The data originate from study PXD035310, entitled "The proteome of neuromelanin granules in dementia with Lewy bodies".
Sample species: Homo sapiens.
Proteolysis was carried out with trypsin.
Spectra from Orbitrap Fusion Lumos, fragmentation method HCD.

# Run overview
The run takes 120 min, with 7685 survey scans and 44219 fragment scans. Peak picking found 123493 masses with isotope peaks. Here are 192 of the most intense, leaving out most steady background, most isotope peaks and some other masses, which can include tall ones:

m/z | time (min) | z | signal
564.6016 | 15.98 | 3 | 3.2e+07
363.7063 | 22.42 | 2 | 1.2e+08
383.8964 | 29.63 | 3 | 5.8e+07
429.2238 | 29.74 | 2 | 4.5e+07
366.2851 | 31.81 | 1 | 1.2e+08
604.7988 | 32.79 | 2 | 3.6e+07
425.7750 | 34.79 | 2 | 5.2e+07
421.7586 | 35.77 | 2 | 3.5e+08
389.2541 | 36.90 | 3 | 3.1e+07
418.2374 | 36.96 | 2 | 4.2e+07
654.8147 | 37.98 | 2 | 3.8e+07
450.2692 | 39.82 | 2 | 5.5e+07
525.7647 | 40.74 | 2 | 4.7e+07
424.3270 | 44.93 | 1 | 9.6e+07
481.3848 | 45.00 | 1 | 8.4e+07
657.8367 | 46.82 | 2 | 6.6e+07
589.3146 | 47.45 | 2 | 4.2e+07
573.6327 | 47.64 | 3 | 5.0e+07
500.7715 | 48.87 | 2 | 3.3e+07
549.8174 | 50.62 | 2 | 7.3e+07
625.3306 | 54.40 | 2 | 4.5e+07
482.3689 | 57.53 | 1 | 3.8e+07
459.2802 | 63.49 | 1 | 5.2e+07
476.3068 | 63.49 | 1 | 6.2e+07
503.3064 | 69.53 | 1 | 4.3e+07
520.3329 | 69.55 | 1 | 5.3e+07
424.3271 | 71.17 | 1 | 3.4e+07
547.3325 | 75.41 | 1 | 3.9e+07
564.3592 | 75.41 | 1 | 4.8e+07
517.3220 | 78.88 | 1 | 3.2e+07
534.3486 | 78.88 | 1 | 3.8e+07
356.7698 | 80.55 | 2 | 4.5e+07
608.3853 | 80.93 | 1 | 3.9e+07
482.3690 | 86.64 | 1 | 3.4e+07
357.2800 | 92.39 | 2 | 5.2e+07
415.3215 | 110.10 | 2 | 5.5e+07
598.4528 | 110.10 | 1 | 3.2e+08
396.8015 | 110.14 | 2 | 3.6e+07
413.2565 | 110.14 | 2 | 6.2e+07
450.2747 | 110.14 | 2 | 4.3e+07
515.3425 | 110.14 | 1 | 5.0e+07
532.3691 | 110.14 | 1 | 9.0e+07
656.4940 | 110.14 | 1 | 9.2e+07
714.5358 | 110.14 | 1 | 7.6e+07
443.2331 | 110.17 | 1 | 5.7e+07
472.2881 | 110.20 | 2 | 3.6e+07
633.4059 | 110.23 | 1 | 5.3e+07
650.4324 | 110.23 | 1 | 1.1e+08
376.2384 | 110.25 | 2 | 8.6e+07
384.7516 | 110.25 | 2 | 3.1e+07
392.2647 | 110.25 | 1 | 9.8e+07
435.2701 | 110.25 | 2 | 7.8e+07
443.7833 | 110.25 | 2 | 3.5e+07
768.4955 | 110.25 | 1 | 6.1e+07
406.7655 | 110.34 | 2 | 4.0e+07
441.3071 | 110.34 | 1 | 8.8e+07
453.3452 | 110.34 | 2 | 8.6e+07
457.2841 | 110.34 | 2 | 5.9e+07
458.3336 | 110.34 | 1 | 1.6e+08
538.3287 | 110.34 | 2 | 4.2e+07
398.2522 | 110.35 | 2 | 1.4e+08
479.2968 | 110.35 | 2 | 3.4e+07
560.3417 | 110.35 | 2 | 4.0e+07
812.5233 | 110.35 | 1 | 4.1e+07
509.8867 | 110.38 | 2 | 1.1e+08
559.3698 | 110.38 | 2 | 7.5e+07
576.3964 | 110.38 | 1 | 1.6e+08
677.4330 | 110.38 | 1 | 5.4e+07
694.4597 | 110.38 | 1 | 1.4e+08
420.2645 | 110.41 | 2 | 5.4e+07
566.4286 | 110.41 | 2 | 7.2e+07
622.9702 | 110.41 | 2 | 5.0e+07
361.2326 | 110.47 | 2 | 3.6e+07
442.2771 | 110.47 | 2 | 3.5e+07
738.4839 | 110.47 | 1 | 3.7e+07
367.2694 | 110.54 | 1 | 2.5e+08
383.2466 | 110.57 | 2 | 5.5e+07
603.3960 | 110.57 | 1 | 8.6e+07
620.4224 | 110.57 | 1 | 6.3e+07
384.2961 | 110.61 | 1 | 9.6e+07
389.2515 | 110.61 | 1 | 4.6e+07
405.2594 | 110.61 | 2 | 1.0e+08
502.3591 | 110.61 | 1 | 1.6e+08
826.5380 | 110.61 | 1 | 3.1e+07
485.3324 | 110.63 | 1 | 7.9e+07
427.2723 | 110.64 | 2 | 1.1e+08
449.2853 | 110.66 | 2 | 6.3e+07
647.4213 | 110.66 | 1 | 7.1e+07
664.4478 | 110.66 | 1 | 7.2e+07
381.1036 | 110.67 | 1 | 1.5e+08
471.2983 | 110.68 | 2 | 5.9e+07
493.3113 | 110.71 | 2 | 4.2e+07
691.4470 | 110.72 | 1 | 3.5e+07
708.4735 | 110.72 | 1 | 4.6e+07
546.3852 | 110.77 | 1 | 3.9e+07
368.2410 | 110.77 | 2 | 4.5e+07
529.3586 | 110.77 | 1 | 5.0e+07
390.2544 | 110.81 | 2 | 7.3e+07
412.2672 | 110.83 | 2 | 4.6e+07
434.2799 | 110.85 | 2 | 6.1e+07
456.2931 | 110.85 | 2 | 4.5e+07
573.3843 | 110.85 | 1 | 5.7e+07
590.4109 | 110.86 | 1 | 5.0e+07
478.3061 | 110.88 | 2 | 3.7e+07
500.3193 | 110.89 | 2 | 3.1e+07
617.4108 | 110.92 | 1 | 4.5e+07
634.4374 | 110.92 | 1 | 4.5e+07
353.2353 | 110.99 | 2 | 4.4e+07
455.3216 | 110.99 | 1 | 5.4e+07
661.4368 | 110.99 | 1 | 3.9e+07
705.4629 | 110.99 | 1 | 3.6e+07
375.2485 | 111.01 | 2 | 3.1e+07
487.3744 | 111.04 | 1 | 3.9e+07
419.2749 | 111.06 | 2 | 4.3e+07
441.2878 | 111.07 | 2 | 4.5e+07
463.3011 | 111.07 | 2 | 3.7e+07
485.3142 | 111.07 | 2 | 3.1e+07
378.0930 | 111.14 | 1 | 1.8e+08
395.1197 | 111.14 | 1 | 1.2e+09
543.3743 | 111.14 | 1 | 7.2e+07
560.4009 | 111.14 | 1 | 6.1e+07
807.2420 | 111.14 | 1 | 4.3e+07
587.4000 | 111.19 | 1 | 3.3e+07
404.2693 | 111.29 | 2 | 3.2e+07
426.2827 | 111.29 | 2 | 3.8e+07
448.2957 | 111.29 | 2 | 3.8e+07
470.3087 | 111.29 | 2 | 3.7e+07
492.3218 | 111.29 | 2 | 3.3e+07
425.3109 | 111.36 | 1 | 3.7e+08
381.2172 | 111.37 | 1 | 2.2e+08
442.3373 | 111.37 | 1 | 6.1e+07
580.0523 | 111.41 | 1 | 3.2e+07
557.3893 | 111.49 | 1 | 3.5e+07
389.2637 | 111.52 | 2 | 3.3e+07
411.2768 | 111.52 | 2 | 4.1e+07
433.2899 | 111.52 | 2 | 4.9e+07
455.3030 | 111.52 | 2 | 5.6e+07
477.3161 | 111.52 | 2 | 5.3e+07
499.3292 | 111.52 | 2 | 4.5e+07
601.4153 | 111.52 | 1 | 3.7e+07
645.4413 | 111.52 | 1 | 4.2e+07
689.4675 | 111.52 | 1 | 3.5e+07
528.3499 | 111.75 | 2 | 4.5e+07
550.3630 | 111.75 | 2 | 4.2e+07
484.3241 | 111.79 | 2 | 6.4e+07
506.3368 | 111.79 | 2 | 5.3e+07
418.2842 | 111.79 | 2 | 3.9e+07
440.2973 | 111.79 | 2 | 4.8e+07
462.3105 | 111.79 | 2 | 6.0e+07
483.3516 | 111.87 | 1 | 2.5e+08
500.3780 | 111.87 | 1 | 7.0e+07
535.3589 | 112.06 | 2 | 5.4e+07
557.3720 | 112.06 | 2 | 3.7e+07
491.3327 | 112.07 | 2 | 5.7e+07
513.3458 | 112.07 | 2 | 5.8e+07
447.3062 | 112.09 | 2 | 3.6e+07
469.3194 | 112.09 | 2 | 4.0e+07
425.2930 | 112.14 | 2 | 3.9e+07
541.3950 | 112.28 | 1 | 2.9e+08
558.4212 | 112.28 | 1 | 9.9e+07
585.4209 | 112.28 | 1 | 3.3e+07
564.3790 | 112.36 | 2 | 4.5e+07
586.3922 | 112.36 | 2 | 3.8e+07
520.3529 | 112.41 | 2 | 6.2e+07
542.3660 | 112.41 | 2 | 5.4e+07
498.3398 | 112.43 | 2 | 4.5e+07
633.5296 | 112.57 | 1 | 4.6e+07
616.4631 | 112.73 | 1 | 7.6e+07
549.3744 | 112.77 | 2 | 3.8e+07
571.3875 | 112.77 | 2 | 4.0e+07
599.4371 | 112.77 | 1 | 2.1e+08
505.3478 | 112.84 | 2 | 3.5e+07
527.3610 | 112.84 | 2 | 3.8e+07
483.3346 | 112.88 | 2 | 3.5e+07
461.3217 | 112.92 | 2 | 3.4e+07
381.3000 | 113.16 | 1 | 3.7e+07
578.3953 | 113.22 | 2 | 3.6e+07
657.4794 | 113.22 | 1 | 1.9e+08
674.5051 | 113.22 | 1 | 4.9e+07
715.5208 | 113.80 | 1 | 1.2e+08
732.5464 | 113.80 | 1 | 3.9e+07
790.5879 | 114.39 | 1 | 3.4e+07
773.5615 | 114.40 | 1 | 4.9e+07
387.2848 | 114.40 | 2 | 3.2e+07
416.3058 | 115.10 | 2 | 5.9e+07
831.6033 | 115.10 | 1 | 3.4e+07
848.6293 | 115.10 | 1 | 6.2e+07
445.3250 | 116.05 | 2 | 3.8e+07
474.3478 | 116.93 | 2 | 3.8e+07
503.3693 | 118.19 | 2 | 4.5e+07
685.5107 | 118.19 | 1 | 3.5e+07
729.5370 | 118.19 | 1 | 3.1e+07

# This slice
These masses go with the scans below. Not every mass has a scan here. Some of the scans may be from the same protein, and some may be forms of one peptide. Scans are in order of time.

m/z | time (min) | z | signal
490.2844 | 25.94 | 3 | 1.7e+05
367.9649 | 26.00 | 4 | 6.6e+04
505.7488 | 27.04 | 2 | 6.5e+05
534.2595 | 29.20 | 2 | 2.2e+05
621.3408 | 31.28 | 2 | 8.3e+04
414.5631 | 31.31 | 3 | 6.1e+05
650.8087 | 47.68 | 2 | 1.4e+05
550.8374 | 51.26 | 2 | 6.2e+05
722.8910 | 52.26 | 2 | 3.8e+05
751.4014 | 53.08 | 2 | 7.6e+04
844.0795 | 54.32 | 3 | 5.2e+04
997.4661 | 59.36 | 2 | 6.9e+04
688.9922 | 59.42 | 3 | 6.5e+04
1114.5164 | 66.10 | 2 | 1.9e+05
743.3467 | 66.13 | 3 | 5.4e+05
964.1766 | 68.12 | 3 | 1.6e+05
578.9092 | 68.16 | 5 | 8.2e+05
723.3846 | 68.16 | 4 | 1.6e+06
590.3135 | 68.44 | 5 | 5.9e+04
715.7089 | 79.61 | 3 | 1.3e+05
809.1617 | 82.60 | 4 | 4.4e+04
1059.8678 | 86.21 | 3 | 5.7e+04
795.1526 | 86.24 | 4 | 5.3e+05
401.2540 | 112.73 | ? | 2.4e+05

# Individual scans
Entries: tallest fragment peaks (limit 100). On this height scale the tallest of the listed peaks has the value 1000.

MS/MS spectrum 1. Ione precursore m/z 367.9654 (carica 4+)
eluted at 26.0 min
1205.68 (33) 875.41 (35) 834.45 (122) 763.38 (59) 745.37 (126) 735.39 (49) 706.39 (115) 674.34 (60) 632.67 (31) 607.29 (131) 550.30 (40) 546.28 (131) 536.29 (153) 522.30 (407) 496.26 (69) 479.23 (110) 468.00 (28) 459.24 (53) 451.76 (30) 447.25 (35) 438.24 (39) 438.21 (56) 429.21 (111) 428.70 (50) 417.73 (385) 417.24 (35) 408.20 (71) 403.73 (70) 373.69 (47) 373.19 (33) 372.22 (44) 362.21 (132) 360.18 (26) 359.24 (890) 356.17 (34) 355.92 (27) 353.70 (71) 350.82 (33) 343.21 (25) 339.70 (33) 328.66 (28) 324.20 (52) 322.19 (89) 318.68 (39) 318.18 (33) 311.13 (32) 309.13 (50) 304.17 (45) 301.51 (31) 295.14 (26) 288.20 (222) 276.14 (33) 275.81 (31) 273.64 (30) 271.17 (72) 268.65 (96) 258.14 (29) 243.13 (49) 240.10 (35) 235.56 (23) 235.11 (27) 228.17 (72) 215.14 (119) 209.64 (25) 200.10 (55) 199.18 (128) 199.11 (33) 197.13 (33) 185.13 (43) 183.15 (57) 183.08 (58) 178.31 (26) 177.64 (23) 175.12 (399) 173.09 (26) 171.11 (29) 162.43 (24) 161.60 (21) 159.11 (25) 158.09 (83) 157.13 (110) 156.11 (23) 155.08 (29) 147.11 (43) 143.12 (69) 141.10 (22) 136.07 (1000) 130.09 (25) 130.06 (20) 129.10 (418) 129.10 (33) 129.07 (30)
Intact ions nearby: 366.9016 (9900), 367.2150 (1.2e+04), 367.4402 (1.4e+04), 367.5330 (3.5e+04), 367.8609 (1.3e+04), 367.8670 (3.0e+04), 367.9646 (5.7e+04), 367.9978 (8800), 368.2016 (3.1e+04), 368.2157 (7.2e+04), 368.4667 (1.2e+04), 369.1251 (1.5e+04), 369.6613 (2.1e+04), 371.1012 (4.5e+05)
Peaks accounted for:
y1: 175.12
y2: 288.20
y3: 359.24
y4: 522.30
b2: 228.17
b6: 536.29
b6(2+): 268.65
b7(2+): 318.18
b8: 706.39
b8(2+): 353.70
b9: 834.45
b9(2+): 417.73
y1-NH3: 158.09
y2-NH3: 271.17
b4-H2O: 324.20
VA-CO internal: 143.12
AI-CO internal: 157.13
VA internal: 171.11
AI internal: 185.13
AQ internal: 200.10
YA internal: 235.11
GGGH internal: 309.13
immonium Y: 136.07
Match: VKGGGHVAQIYAIR
Certainty: secure
Source protein: Small ribosomal subunit protein uS9 (RPS16, P62249)
Likely co-fragmented peptide: LLEAQSHFR, charge 3, m/z 367.53; its peaks: y2 322.19, y3 459.24, y4 546.28, y5 674.34, y6 745.37

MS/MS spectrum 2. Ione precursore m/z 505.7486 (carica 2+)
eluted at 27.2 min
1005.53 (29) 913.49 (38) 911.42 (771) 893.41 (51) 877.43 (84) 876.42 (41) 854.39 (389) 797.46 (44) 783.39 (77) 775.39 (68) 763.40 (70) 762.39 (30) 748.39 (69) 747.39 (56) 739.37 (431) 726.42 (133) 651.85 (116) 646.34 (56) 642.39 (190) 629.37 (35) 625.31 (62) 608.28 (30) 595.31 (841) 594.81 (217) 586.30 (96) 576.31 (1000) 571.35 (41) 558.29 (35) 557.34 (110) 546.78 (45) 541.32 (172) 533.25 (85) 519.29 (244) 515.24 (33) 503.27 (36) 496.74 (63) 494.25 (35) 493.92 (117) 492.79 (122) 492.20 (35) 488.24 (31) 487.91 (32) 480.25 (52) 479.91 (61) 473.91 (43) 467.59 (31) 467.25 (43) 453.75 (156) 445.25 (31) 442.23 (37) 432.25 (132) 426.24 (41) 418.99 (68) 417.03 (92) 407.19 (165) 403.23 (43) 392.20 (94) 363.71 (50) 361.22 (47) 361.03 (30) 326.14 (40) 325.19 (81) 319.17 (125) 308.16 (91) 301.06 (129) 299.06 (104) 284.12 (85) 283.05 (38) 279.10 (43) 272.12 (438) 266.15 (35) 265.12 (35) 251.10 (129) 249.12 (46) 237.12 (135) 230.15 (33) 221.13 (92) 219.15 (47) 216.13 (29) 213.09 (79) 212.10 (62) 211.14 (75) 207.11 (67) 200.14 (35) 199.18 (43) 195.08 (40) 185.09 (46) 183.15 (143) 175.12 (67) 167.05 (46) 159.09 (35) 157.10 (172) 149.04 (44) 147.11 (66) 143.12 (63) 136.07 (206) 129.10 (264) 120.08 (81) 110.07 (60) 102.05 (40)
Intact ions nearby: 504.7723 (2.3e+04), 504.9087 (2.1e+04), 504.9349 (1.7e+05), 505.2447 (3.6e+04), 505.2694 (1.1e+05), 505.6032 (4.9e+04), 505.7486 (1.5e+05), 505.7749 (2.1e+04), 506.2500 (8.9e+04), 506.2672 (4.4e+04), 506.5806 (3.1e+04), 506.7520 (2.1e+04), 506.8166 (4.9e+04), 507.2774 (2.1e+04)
Peaks accounted for:
y1: 175.12
y3: 319.17
y4: 432.25
y5: 519.29
y6: 576.31
y7: 739.37
y8: 854.39
y9: 911.42
b2: 157.10
b3: 272.12
b5: 492.20
y6-H2O: 558.29
y9-H2O: 893.41
a2: 129.10
precursor-H2O(2+): 496.74
DY-CO internal: 251.10
DY internal: 279.10
immonium Y: 136.07
Match: VGDYGSLSGR
Certainty: secure
Source protein: Cathepsin Z (CTSZ, Q9UBR2)

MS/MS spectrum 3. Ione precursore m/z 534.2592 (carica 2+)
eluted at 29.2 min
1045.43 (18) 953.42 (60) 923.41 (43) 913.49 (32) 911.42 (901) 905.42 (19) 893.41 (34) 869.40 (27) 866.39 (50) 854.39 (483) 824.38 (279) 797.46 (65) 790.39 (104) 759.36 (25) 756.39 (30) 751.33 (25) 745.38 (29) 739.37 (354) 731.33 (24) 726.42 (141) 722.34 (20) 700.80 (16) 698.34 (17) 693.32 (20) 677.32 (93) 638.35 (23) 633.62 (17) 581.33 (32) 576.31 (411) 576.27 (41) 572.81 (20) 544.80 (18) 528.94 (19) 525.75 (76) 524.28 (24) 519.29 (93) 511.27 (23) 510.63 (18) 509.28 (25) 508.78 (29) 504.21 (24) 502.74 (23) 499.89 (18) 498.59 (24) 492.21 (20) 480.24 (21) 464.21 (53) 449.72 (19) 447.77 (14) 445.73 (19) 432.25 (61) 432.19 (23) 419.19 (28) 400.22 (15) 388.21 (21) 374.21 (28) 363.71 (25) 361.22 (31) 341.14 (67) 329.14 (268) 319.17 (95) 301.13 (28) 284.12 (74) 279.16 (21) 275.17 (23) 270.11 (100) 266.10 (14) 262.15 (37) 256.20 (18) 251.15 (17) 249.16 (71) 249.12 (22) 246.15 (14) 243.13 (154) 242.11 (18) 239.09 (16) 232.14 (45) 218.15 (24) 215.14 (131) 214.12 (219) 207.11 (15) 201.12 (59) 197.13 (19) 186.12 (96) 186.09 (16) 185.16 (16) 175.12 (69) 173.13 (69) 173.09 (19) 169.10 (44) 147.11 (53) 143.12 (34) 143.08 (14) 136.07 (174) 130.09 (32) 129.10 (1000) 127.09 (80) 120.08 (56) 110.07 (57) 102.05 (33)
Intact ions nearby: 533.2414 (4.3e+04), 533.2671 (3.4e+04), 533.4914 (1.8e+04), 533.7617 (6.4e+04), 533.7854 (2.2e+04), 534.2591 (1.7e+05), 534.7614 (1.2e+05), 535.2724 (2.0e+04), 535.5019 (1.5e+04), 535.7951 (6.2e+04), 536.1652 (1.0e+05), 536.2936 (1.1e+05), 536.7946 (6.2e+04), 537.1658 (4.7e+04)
Against scan 2, this peptide measures about 57.02 Da heavier. Recurring here: scan 2's y1, y3, y4, y5, y6, y7, y8 and y9. Moved by the same mass: scan 2's b2 to 214.12, b3 to 329.14.
Peaks accounted for:
y1: 175.12
y2: 232.14
y3: 319.17
y4: 432.25
y5: 519.29
y6: 576.31
y7: 739.37
y8: 854.39
y9: 911.42
b2: 214.12
b3: 329.14
b4: 492.21
y7-NH3: 722.34
y8-NH3(2+): 419.19
b7-H2O: 731.33
a1: 129.10
a2: 186.12
a4: 464.21
precursor-NH3(2+): 525.75
SL-CO internal: 173.13
SL internal: 201.12
immonium Y: 136.07
Match: (cam)-VGDYGSLSGR
Certainty: probable
Source protein: Cathepsin Z (CTSZ, Q9UBR2)

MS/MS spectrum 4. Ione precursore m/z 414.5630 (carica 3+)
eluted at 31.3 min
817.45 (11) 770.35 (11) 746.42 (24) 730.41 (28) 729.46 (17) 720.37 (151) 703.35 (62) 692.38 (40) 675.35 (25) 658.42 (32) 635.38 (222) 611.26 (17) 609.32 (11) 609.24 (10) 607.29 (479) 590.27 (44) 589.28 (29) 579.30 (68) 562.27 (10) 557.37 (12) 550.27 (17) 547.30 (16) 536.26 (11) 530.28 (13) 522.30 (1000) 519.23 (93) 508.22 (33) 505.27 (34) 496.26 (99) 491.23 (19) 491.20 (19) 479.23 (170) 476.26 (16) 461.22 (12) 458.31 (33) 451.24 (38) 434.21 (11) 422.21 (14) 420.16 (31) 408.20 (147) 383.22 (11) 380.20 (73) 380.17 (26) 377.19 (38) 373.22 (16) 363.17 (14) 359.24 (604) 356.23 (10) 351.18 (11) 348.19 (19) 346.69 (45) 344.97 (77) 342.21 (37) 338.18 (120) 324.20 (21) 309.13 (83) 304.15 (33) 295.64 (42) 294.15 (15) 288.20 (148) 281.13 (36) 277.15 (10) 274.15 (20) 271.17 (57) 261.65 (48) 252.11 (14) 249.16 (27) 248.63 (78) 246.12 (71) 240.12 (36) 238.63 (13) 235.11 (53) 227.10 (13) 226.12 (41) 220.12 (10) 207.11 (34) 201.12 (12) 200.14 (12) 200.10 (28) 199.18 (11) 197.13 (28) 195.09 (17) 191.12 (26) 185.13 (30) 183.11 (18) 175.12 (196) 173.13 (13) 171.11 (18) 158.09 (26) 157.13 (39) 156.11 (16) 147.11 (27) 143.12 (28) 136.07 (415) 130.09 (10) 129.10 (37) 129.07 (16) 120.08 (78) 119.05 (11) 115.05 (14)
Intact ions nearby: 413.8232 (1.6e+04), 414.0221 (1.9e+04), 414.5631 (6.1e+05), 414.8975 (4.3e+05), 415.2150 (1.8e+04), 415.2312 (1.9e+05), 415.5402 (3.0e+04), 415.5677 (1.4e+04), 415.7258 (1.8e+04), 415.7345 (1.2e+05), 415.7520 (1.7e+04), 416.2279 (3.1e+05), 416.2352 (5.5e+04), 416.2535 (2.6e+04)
Relative to scan 1, this peptide measures about 227.17 Da lighter. The peaks in common include scan 1's y1, y2, y3 and y4. Moved by the same mass, divided by the ion's charge: that scan's b6 to 309.13 (b4 here), b8 to 479.23 (b6 here), b8(2+) to 240.12 (b6(2+) here), b9 to 607.29 (b7 here), b9(2+) to 304.15 (b7(2+) here).
Peaks accounted for:
y1: 175.12
y2: 288.20
y3: 359.24
y4: 522.30
y4(2+): 261.65
y5: 635.38
b2: 115.05
b4: 309.13
b5: 408.20
b6: 479.23
b6(2+): 240.12
b7: 607.29
b7(2+): 304.15
b8: 720.37
y1-NH3: 158.09
y2-NH3: 271.17
y3-NH3: 342.21
y4-NH3: 505.27
y6-NH3: 746.42
y7-NH3: 817.45
b6-H2O: 461.22
b7-H2O: 589.28
b7-NH3: 590.27
b7-NH3(2+): 295.64
b8-NH3: 703.35
a4: 281.13
a5: 380.20
a6: 451.24
a7: 579.30
a8: 692.38
VA-CO internal: 143.12
AI-CO internal: 157.13
VA internal: 171.11
AI internal: 185.13
GH internal: 195.09
AQ internal: 200.10
YA-CO internal: 207.11
YA internal: 235.11
IY-CO internal: 249.16
GGH internal: 252.11
IY internal: 277.15
GHV internal: 294.15
IYA internal: 348.19
GGHV internal: 351.18
immonium Y: 136.07
Match: GGGHVAQIYAIR
Certainty: secure
Source protein: Small ribosomal subunit protein uS9 (RPS16, P62249)

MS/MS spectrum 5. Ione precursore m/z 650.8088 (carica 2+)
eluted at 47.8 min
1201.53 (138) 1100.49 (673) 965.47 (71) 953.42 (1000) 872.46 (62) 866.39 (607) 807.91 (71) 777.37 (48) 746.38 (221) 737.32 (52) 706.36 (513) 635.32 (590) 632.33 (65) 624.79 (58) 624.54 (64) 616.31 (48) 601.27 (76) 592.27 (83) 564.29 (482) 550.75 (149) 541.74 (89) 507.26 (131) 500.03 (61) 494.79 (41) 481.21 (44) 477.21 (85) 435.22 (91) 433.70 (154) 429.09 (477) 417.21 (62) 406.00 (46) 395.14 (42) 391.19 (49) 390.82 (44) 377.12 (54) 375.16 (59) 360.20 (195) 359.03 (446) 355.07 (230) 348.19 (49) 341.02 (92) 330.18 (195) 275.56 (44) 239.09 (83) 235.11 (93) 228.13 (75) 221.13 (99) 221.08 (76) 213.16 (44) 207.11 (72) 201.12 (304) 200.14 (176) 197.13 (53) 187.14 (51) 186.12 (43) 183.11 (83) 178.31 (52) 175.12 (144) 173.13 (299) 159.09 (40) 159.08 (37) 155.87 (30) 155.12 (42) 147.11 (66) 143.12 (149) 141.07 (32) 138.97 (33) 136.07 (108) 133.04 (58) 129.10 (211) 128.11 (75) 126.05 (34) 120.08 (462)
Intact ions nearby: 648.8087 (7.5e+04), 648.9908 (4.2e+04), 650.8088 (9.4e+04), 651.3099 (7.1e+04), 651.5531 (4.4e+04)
Peaks accounted for:
y1: 175.12
y3: 360.20
y4: 507.26
y5: 564.29
y6: 635.32
y7: 706.36
y8: 866.39
y8(2+): 433.70
y9: 953.42
y9(2+): 477.21
y10: 1100.49
y10(2+): 550.75
y11: 1201.53
y11(2+): 601.27
b2: 201.12
b3: 348.19
b4: 435.22
b7: 737.32
y10-H2O(2+): 541.74
y11-H2O(2+): 592.27
b2-H2O: 183.11
b3-H2O: 330.18
b4-H2O: 417.21
a2: 173.13
FS-CO internal: 207.11
FS internal: 235.11
FSC(cam)-H2O internal: 377.12
FSC(cam) internal: 395.14
immonium F: 120.08
immonium C(cam): 133.04
Match: VTFSC(cam)AAGFGQR
Certainty: secure
Source protein: Dynactin subunit 1 (DCTN1, Q14203)

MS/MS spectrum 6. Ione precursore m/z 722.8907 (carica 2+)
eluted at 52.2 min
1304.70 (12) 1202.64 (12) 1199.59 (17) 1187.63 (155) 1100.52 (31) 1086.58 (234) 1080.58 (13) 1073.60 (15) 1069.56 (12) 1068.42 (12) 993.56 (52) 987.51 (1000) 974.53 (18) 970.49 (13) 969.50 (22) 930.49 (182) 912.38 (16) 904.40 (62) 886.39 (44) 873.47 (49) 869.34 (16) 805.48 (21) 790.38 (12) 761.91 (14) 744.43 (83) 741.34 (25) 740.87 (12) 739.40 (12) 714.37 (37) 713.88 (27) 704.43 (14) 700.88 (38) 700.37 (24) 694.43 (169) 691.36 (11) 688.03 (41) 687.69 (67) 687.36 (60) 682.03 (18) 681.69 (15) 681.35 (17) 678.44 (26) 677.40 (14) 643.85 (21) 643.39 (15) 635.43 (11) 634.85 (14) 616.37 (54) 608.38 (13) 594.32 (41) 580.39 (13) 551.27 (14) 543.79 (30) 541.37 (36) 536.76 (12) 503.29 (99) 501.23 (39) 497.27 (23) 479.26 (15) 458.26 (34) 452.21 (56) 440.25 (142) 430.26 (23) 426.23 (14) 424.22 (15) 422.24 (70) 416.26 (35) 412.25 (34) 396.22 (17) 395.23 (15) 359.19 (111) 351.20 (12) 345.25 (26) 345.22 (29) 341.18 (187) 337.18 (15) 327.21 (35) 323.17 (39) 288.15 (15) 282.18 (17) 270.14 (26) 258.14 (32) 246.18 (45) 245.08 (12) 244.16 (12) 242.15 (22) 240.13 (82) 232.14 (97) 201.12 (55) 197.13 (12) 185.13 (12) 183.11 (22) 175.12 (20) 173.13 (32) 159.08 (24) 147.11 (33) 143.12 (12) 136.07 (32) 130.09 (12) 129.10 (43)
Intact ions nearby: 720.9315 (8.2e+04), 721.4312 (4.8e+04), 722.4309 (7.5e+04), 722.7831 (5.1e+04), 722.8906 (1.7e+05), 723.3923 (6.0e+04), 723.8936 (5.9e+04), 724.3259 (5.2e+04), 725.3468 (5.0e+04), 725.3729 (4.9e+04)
Peaks accounted for:
y1: 175.12
y2: 232.14
y3: 345.22
y4: 416.26
y5: 503.29
y6: 616.37
y7: 744.43
y8: 873.47
y9: 930.49
y10: 987.51
y11: 1086.58
y11(2+): 543.79
y12: 1187.63
y12(2+): 594.32
y13(2+): 643.85
b2: 159.08
b3: 258.14
b4: 359.19
b5: 458.26
y3-H2O: 327.21
y10-H2O: 969.50
y10-NH3: 970.49
y11-NH3: 1069.56
y13-H2O(2+): 634.85
b3-H2O: 240.13
b4-H2O: 341.18
b5-H2O: 440.25
b6-H2O: 497.27
a5: 430.26
precursor-H2O(2+): 713.88
precursor-NH3(2+): 714.37
VT-CO internal: 173.13
VT-H2O internal: 183.11
AI internal: 185.13
VT internal: 201.12
QI internal: 242.15
SVT-H2O internal: 270.14
SVT internal: 288.15
Match: ASVTVGGEQISAIGR
Certainty: secure
Source protein: D-aminoacyl-tRNA deacylase 1 (DTD1, Q8TEA8)

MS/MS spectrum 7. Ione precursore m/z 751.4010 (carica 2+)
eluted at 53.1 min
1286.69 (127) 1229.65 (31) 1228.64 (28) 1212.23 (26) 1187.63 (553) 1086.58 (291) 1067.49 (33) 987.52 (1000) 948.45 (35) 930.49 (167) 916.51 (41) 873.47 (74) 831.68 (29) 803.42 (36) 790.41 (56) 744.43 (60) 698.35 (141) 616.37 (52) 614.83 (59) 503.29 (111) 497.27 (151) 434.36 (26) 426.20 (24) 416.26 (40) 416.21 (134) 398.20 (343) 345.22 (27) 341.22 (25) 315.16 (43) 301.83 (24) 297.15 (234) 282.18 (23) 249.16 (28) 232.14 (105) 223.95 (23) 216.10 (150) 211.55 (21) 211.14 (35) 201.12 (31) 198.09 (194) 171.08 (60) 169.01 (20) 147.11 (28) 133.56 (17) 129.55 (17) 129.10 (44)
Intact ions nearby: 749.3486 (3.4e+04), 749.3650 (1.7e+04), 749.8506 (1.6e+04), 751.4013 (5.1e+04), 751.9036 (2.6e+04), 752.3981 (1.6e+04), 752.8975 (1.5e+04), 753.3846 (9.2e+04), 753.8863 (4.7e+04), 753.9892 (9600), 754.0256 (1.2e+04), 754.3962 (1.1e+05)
Against scan 6, this peptide measures about 57.02 Da heavier. Shared peaks include that scan's y5, y6, y7, y8, y9, y10, y11 and y12. Moved by the same mass: scan 6's b2 to 216.10, b3 to 315.16, b4 to 416.21.
Peaks accounted for:
y2: 232.14
y3: 345.22
y4: 416.26
y5: 503.29
y6: 616.37
y7: 744.43
y8: 873.47
y9: 930.49
y10: 987.52
y11: 1086.58
y12: 1187.63
y13: 1286.69
b2: 216.10
b3: 315.16
b4: 416.21
b2-H2O: 198.09
b3-H2O: 297.15
b4-H2O: 398.20
b5-H2O: 497.27
VT internal: 201.12
Match: (cam)-ASVTVGGEQISAIGR
Certainty: favoured
Source protein: D-aminoacyl-tRNA deacylase 1 (DTD1, Q8TEA8), if the peptide is right

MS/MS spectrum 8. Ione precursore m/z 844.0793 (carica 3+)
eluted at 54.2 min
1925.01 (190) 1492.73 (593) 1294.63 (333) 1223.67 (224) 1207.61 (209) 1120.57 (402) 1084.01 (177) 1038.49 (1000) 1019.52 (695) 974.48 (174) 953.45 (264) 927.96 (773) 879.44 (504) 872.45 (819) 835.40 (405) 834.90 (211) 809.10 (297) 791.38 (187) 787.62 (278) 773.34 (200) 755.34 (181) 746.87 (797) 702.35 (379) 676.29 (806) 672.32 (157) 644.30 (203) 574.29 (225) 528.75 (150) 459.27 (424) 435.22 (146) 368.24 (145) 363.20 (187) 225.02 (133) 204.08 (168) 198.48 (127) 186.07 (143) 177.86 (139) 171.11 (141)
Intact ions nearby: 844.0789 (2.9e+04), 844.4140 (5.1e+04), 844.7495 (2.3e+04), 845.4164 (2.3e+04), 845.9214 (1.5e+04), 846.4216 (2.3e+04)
Peaks accounted for:
y4: 459.27
y5: 574.29
y6: 702.35
y8: 872.45
y9: 1019.52
y10: 1120.57
y11: 1207.61
y12: 1294.63
y14: 1492.73
y14(2+): 746.87
y17(2+): 879.44
y18(2+): 927.96
b6: 676.29
b7: 773.34
b10: 1038.49
b7-H2O: 755.34
GL internal: 171.11
PPPA internal: 363.20
Match: M(ox)KEPSSPPPAPTSSTFGLQDGNLR
Certainty: probable
Source protein: MICOS complex subunit MIC25 (CHCHD6, Q9BRQ6)

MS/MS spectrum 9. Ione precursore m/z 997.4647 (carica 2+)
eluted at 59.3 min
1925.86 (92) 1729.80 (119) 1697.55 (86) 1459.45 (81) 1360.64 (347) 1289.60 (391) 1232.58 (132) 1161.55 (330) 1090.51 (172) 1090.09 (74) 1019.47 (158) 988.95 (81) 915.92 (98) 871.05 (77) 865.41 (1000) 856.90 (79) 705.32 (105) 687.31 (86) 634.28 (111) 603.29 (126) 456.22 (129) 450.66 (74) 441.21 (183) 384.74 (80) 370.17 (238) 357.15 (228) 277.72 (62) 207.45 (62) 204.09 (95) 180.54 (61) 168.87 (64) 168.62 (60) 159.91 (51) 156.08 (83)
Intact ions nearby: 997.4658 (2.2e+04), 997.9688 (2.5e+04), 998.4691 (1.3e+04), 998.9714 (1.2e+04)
Peaks accounted for:
y1: 156.08
y3: 357.15
y4: 456.22
y5: 603.29
y9: 1019.47
y10: 1090.51
y11: 1161.55
y12: 1232.58
y13: 1289.60
y14: 1360.64
y18: 1729.80
y18(2+): 865.41
y19(2+): 915.92
b6: 634.28
b7: 705.32
y18-NH3(2+): 856.90
b7-H2O: 687.31
precursor-NH3(2+): 988.95
PSGQ internal: 370.17
PSGQA internal: 441.21
Match: YTPSGQAGAAASESLFVSNH
Certainty: secure
Source protein: Fructose-bisphosphate aldolase A (ALDOA, P04075)

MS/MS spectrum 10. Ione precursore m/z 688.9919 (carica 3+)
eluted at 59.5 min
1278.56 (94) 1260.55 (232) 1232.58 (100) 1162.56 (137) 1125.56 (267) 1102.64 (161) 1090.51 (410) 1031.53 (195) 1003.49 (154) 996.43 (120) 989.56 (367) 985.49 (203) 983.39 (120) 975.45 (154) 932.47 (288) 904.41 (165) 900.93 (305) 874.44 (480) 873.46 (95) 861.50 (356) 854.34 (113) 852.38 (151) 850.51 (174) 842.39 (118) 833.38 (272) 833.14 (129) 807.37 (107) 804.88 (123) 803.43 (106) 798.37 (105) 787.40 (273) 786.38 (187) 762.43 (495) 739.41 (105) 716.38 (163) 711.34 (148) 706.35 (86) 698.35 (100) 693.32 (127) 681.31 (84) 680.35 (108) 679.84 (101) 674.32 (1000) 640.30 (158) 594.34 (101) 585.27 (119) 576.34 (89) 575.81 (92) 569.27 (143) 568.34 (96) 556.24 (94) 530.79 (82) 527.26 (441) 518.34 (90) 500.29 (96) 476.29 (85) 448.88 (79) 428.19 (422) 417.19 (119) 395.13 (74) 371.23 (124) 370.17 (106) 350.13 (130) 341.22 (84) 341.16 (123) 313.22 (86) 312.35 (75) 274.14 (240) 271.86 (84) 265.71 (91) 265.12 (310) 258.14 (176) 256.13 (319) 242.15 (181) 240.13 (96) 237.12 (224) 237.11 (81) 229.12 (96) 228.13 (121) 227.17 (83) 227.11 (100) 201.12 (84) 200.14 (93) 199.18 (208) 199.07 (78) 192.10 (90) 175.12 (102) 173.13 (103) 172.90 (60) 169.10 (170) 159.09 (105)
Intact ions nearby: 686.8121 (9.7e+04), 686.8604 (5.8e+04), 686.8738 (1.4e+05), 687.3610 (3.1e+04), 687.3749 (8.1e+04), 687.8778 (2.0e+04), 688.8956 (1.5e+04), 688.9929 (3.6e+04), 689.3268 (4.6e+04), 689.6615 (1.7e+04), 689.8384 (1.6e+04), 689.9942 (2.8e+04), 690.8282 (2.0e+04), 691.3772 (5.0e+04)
Relative to scan 9, this peptide measures about 71.04 Da heavier. Shifted by that mass: that scan's y1 to 227.11 (y2 here), y3 to 428.19 (y4 here), y4 to 527.26 (y5 here), y5 to 674.32 (y6 here), y9 to 1090.51 (y10 here).
Peaks accounted for:
y2: 227.11
y3: 341.16
y4: 428.19
y5: 527.26
y6: 674.32
y7: 787.40
y8: 874.44
y9: 1003.49
y10: 1090.51
y12: 1232.58
y19(2+): 900.93
b2: 265.12
b9: 833.38
b10: 904.41
b11: 975.45
b14: 1278.56
b14-H2O: 1260.55
a2: 237.12
PSGQ internal: 370.17
Match: YTPSGQAGAAASESLFVSNHA
Certainty: secure
Source protein: Fructose-bisphosphate aldolase A (ALDOA, P04075)

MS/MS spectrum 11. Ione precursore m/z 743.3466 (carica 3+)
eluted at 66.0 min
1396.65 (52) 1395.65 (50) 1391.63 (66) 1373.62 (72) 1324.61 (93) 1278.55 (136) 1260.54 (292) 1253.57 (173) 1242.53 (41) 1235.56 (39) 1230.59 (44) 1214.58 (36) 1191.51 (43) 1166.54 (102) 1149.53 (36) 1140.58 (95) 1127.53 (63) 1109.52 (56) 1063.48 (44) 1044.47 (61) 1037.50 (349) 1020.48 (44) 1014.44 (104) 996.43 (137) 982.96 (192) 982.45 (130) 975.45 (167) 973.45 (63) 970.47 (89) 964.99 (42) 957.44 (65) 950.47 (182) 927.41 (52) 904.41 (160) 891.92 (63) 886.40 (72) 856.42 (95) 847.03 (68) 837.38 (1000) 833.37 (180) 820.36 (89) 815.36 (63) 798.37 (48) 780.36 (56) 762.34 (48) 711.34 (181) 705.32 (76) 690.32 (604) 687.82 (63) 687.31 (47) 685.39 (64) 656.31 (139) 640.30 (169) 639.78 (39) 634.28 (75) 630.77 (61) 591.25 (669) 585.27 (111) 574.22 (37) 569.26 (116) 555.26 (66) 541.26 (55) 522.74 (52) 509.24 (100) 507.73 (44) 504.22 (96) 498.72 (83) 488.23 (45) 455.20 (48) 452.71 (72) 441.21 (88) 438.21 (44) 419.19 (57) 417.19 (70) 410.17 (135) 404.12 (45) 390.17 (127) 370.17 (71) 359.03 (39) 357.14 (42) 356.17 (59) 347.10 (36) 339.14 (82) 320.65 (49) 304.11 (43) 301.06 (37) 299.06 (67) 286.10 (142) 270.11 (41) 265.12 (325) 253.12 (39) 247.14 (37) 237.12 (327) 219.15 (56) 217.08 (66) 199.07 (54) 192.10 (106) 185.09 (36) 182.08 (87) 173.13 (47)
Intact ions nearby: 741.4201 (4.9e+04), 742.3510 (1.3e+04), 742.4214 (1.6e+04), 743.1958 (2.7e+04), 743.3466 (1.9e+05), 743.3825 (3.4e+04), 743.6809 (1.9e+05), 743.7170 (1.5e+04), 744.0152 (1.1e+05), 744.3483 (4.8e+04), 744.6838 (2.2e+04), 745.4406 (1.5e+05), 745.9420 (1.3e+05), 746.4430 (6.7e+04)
Against scan 10, the neutral mass is about 163.06 Da heavier. Shared peaks include scan 10's b2, b9, b10, b11 and b14. Shifted by that mass: scan 10's y2 to 390.17 (y3 here), y3 to 504.22 (y4 here), y4 to 591.25 (y5 here), y5 to 690.32 (y6 here), y6 to 837.38 (y7 here).
Peaks accounted for:
y1: 182.08
y2: 253.12
y3: 390.17
y4: 504.22
y5: 591.25
y6: 690.32
y7: 837.38
y7(2+): 419.19
y8: 950.47
y9: 1037.50
y10: 1166.54
y11: 1253.57
y12: 1324.61
y13: 1395.65
y20(2+): 982.45
b2: 265.12
b6: 634.28
b7: 705.32
b8: 762.34
b9: 833.37
b10: 904.41
b11: 975.45
b13: 1191.51
b14: 1278.55
b15: 1391.63
y5-NH3: 574.22
y7-NH3: 820.36
y9-NH3: 1020.48
y11-H2O: 1235.56
y20-H2O(2+): 973.45
b7-H2O: 687.31
b9-H2O: 815.36
b10-H2O: 886.40
b11-H2O: 957.44
b12-H2O: 1044.47
b14-H2O: 1260.54
b15-H2O: 1373.62
a2: 237.12
PS internal: 185.09
SE-H2O internal: 199.07
SE internal: 217.08
FV-CO internal: 219.15
FV internal: 247.14
SES-H2O internal: 286.10
SES internal: 304.11
SNH internal: 339.14
PSGQ internal: 370.17
SNHA internal: 410.17
VSNH internal: 438.21
PSGQA internal: 441.21
y20(2+) isotope: 982.96
y13 isotope: 1396.65
Match: YTPSGQAGAAASESLFVSNHAY
Certainty: secure
Source protein: Fructose-bisphosphate aldolase A (ALDOA, P04075)

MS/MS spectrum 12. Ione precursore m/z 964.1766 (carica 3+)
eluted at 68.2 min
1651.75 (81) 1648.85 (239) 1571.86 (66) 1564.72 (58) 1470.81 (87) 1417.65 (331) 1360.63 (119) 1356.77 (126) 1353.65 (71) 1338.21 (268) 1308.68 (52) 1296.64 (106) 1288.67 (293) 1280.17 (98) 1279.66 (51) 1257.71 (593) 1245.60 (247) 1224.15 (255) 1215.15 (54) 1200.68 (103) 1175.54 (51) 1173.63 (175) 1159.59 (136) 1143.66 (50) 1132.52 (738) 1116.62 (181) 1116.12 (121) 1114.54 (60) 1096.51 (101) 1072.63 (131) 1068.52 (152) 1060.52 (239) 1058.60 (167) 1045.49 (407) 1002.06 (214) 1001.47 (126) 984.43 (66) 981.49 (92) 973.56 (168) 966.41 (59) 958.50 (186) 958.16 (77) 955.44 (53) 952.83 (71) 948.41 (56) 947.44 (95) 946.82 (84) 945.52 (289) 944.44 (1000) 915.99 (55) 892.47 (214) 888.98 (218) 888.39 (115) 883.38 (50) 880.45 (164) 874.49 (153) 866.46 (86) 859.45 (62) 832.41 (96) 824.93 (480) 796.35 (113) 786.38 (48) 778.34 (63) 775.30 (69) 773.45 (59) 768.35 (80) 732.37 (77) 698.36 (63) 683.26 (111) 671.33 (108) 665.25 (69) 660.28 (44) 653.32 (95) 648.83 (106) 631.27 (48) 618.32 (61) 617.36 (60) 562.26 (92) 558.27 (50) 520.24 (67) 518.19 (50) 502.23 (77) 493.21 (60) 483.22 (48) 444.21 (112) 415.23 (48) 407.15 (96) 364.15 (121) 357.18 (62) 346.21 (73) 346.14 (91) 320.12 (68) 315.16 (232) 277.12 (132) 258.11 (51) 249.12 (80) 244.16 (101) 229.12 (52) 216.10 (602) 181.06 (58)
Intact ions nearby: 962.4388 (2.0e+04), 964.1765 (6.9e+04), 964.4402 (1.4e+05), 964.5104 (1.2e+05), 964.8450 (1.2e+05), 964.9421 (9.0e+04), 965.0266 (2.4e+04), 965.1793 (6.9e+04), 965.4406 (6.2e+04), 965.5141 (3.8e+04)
Peaks accounted for:
y5: 618.32
y7: 832.41
y8: 947.44
y9: 1060.52
y10: 1159.59
y11: 1296.64
y11(2+): 648.83
y12(2+): 698.36
y15: 1648.85
y15(2+): 824.93
y16(2+): 888.98
y17(2+): 945.52
y18(2+): 1002.06
y19(2+): 1058.60
y20(2+): 1116.12
y21(2+): 1173.63
y22(2+): 1224.15
y23(2+): 1288.67
y23(3+): 859.45
y24(2+): 1338.21
y24(3+): 892.47
b2: 216.10
b3: 315.16
b4: 444.21
b6: 660.28
b7: 775.30
b8: 888.39
b9: 1001.47
b16(2+): 866.46
b17(2+): 915.99
b22(2+): 1215.15
y23-H2O(2+): 1279.66
y23-NH3(2+): 1280.17
precursor-H2O(3+): 958.16
precursor-NH3(3+): 958.50
QVE internal: 357.18
y20(2+) isotope: 1116.62
Match: SQVETDDLILKPGVVHVIDVDRGEEK
Certainty: secure
Source protein: Aquaporin-4 (AQP4, P55087)

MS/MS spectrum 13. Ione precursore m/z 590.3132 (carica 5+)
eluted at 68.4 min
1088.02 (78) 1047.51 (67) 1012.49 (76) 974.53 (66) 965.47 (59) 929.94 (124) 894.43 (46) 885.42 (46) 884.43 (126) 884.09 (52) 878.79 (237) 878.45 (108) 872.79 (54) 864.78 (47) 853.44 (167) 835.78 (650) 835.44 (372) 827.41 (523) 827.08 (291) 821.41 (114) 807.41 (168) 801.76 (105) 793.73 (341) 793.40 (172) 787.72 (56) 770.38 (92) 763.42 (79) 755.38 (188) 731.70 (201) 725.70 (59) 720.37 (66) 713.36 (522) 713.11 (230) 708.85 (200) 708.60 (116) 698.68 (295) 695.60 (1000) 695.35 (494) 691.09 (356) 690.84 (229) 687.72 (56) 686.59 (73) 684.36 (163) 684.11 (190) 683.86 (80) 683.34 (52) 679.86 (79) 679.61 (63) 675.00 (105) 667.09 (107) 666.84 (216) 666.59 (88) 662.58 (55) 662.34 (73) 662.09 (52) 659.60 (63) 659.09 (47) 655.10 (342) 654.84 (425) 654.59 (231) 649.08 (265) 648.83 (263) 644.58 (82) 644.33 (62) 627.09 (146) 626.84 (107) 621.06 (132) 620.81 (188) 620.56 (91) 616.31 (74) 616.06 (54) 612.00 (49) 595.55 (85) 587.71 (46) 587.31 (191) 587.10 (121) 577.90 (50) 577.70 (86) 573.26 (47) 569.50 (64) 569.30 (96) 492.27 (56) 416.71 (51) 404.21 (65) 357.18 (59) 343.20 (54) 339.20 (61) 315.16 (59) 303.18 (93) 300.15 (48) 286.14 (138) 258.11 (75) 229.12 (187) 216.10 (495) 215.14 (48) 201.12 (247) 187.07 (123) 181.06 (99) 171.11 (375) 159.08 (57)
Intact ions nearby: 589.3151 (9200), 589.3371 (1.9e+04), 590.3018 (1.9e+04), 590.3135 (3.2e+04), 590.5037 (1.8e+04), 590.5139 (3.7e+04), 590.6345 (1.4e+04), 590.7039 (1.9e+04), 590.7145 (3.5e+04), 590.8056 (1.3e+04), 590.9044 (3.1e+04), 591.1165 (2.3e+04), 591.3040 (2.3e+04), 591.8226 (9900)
Peaks accounted for: -
Match: not identified

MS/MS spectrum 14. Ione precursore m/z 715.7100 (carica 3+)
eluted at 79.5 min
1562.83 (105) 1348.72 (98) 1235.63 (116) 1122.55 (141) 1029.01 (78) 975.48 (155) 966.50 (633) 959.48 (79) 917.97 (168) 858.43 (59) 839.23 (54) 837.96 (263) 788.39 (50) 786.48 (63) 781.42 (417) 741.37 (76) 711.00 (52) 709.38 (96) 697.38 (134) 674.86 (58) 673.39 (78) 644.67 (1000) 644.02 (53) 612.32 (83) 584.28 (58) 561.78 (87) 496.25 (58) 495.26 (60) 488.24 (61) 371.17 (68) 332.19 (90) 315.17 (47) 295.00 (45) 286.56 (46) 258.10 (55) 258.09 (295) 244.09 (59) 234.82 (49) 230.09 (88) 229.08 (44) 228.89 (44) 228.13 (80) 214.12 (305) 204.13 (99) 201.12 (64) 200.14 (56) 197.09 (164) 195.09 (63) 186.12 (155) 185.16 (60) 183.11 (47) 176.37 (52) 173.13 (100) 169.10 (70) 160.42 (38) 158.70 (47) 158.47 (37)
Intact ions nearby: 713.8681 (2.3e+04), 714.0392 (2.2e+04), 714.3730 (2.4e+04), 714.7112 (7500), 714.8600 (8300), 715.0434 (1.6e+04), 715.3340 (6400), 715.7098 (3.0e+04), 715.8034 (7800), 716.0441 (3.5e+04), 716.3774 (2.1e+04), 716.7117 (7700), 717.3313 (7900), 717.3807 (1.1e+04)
Peaks accounted for: -
Match: unidentified

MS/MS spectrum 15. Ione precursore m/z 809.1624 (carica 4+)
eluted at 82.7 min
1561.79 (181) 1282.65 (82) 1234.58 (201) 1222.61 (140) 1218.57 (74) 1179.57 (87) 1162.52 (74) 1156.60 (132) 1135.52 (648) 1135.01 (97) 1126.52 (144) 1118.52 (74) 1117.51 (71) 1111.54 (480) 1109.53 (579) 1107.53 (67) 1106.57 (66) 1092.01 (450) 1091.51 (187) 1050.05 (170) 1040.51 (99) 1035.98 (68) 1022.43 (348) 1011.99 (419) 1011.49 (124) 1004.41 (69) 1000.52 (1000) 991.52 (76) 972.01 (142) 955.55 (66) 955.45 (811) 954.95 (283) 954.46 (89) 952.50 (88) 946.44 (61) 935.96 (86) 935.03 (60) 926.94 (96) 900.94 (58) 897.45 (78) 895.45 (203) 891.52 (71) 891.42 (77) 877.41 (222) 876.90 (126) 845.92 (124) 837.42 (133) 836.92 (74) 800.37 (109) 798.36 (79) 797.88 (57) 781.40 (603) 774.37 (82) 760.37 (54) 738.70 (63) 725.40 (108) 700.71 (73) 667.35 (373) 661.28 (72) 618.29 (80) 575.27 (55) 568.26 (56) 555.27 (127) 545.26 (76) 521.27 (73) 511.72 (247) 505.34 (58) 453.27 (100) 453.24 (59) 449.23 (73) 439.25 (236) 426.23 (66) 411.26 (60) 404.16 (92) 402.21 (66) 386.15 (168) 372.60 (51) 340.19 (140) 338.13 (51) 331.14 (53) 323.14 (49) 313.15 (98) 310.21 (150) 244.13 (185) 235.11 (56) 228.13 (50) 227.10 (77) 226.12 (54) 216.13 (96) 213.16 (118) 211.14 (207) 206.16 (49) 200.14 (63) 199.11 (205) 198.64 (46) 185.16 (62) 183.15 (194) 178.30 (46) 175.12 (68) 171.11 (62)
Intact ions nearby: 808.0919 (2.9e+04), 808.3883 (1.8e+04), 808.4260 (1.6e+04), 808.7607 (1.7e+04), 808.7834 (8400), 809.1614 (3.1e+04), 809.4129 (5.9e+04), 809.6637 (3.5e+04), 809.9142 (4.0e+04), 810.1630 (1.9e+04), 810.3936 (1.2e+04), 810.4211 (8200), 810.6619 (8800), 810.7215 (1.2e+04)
Peaks accounted for:
y1: 175.12
y5: 725.40
y7: 897.45
y7(2+): 449.23
y9: 1109.53
y9(2+): 555.27
y10: 1222.61
y13: 1561.79
y13(2+): 781.40
y13(3+): 521.27
y14(2+): 845.92
y15(2+): 895.45
y17(2+): 1000.52
y17(3+): 667.35
y18(2+): 1050.05
b2: 235.11
b9: 1022.43
b10: 1135.52
b11: 1234.58
y3-NH3(2+): 200.14
y9-H2O: 1091.51
y14-H2O(2+): 836.92
y17-H2O(2+): 991.52
b10-H2O: 1117.51
a10: 1107.53
IVP internal: 310.21
PEI internal: 340.19
PIVE internal: 439.25
PEIL internal: 453.27
y14-H2O(2+) isotope: 837.42
b10-H2O isotope: 1118.52
Match: YASIC(cam)QQNGIVPIVEPEILPDGDH(cam)DLKR
Certainty: outside chance
Other candidates: YASIC(cam)QQNGIVPIVEPEILPDGDHDLK(cam)R (outside chance); YASIC(cam)QQNGIVPIVEPEILPDGDHD(cam)LKR (outside chance)
Same sequence; the site is what is uncertain.
Source protein: Fructose-bisphosphate aldolase A (ALDOA, P04075) (or a close relative), if the peptide is right

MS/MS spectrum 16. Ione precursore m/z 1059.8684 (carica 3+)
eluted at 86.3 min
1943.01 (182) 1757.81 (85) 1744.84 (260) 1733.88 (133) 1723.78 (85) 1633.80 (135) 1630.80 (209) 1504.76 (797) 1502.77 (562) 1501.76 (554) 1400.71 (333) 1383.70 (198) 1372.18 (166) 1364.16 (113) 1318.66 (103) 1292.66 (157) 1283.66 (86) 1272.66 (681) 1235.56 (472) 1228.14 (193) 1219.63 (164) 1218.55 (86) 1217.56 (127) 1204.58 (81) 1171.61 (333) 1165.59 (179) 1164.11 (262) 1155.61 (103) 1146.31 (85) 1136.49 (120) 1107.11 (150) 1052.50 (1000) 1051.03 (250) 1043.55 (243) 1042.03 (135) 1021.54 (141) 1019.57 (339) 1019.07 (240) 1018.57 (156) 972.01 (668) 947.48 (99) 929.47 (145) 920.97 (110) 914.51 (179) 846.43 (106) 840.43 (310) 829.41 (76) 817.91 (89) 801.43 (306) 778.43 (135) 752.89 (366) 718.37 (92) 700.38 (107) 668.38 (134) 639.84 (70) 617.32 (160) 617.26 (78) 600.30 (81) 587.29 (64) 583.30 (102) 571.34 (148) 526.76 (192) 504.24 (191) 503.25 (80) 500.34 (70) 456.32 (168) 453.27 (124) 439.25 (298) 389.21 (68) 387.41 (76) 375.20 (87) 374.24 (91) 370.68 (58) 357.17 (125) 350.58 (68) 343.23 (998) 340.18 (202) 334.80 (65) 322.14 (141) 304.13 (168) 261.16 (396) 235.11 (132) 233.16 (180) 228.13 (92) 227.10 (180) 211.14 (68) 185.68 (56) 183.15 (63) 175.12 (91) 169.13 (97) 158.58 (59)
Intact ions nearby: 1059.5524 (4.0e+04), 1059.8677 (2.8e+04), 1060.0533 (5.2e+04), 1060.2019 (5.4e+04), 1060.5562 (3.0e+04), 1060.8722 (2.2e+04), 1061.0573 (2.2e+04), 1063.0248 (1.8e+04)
Peaks accounted for:
y1: 175.12
y5: 668.38
y7: 840.43
y9: 1052.50
y9(2+): 526.76
y10: 1165.59
y10(2+): 583.30
y11(2+): 639.84
y13: 1504.76
y13(2+): 752.89
y14: 1633.80
y17: 1943.01
y17(2+): 972.01
y18(2+): 1021.54
y21(2+): 1164.11
y22(2+): 1228.14
y24(2+): 1372.18
b2: 235.11
b3: 322.14
b10: 1136.49
b11: 1235.56
y22-NH3(2+): 1219.63
y23-NH3(2+): 1283.66
b3-H2O: 304.13
b11-H2O: 1217.56
b11-NH3: 1218.55
PEI internal: 340.18
PIVE internal: 439.25
PEIL internal: 453.27
Match: YASIC(cam)QQN(deam)GIVPIVEPEILPDGDHDLKR
Certainty: probable
Source protein: Fructose-bisphosphate aldolase A (ALDOA, P04075) (or a close relative)

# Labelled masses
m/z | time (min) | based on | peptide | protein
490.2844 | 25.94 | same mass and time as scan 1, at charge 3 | VKGGGHVAQIYAIR | RPS16
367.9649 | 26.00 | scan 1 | VKGGGHVAQIYAIR | RPS16
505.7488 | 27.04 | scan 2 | VGDYGSLSGR | CTSZ
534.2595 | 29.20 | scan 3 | (cam)-VGDYGSLSGR | CTSZ
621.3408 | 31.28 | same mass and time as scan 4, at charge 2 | GGGHVAQIYAIR | RPS16
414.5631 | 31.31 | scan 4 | GGGHVAQIYAIR | RPS16
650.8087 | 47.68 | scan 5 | VTFSC(cam)AAGFGQR | DCTN1
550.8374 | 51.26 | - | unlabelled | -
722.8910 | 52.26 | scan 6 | ASVTVGGEQISAIGR | DTD1
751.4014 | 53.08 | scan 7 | (cam)-ASVTVGGEQISAIGR (uncertain) | DTD1, if the peptide is right
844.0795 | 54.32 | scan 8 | M(ox)KEPSSPPPAPTSSTFGLQDGNLR | CHCHD6
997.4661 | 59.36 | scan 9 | YTPSGQAGAAASESLFVSNH | ALDOA
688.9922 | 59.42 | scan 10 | YTPSGQAGAAASESLFVSNHA | ALDOA
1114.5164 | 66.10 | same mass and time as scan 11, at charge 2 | YTPSGQAGAAASESLFVSNHAY | ALDOA
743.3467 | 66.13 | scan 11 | YTPSGQAGAAASESLFVSNHAY | ALDOA
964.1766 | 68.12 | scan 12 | SQVETDDLILKPGVVHVIDVDRGEEK | AQP4
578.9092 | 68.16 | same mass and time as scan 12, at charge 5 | SQVETDDLILKPGVVHVIDVDRGEEK | AQP4
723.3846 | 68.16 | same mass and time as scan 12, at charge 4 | SQVETDDLILKPGVVHVIDVDRGEEK | AQP4
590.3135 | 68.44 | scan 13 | unlabelled | -
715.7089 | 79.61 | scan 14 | unlabelled | -
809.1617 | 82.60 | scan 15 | YASIC(cam)QQNGIVPIVEPEILPDGDH(cam)DLKR (only a guess) | ALDOA (or a close relative), if the peptide is right
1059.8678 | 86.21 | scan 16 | YASIC(cam)QQN(deam)GIVPIVEPEILPDGDHDLKR | ALDOA (or a close relative)
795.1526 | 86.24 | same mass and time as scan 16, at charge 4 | YASIC(cam)QQN(deam)GIVPIVEPEILPDGDHDLKR | ALDOA (or a close relative)
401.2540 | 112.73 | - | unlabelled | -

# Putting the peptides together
- Scans 1 and 4: 2 peptides of Small ribosomal subunit protein uS9 (RPS16, P62249). These scans cover residues 72-85 of its 146 residues.
- Scans 9, 10, 11 and 16: 4 peptides of Fructose-bisphosphate aldolase A (ALDOA, P04075). These scans cover residues 174-201 and 343-364 of its 364 residues. 1 of the peptides could also come from a close relative. Scan 15 may belong here too.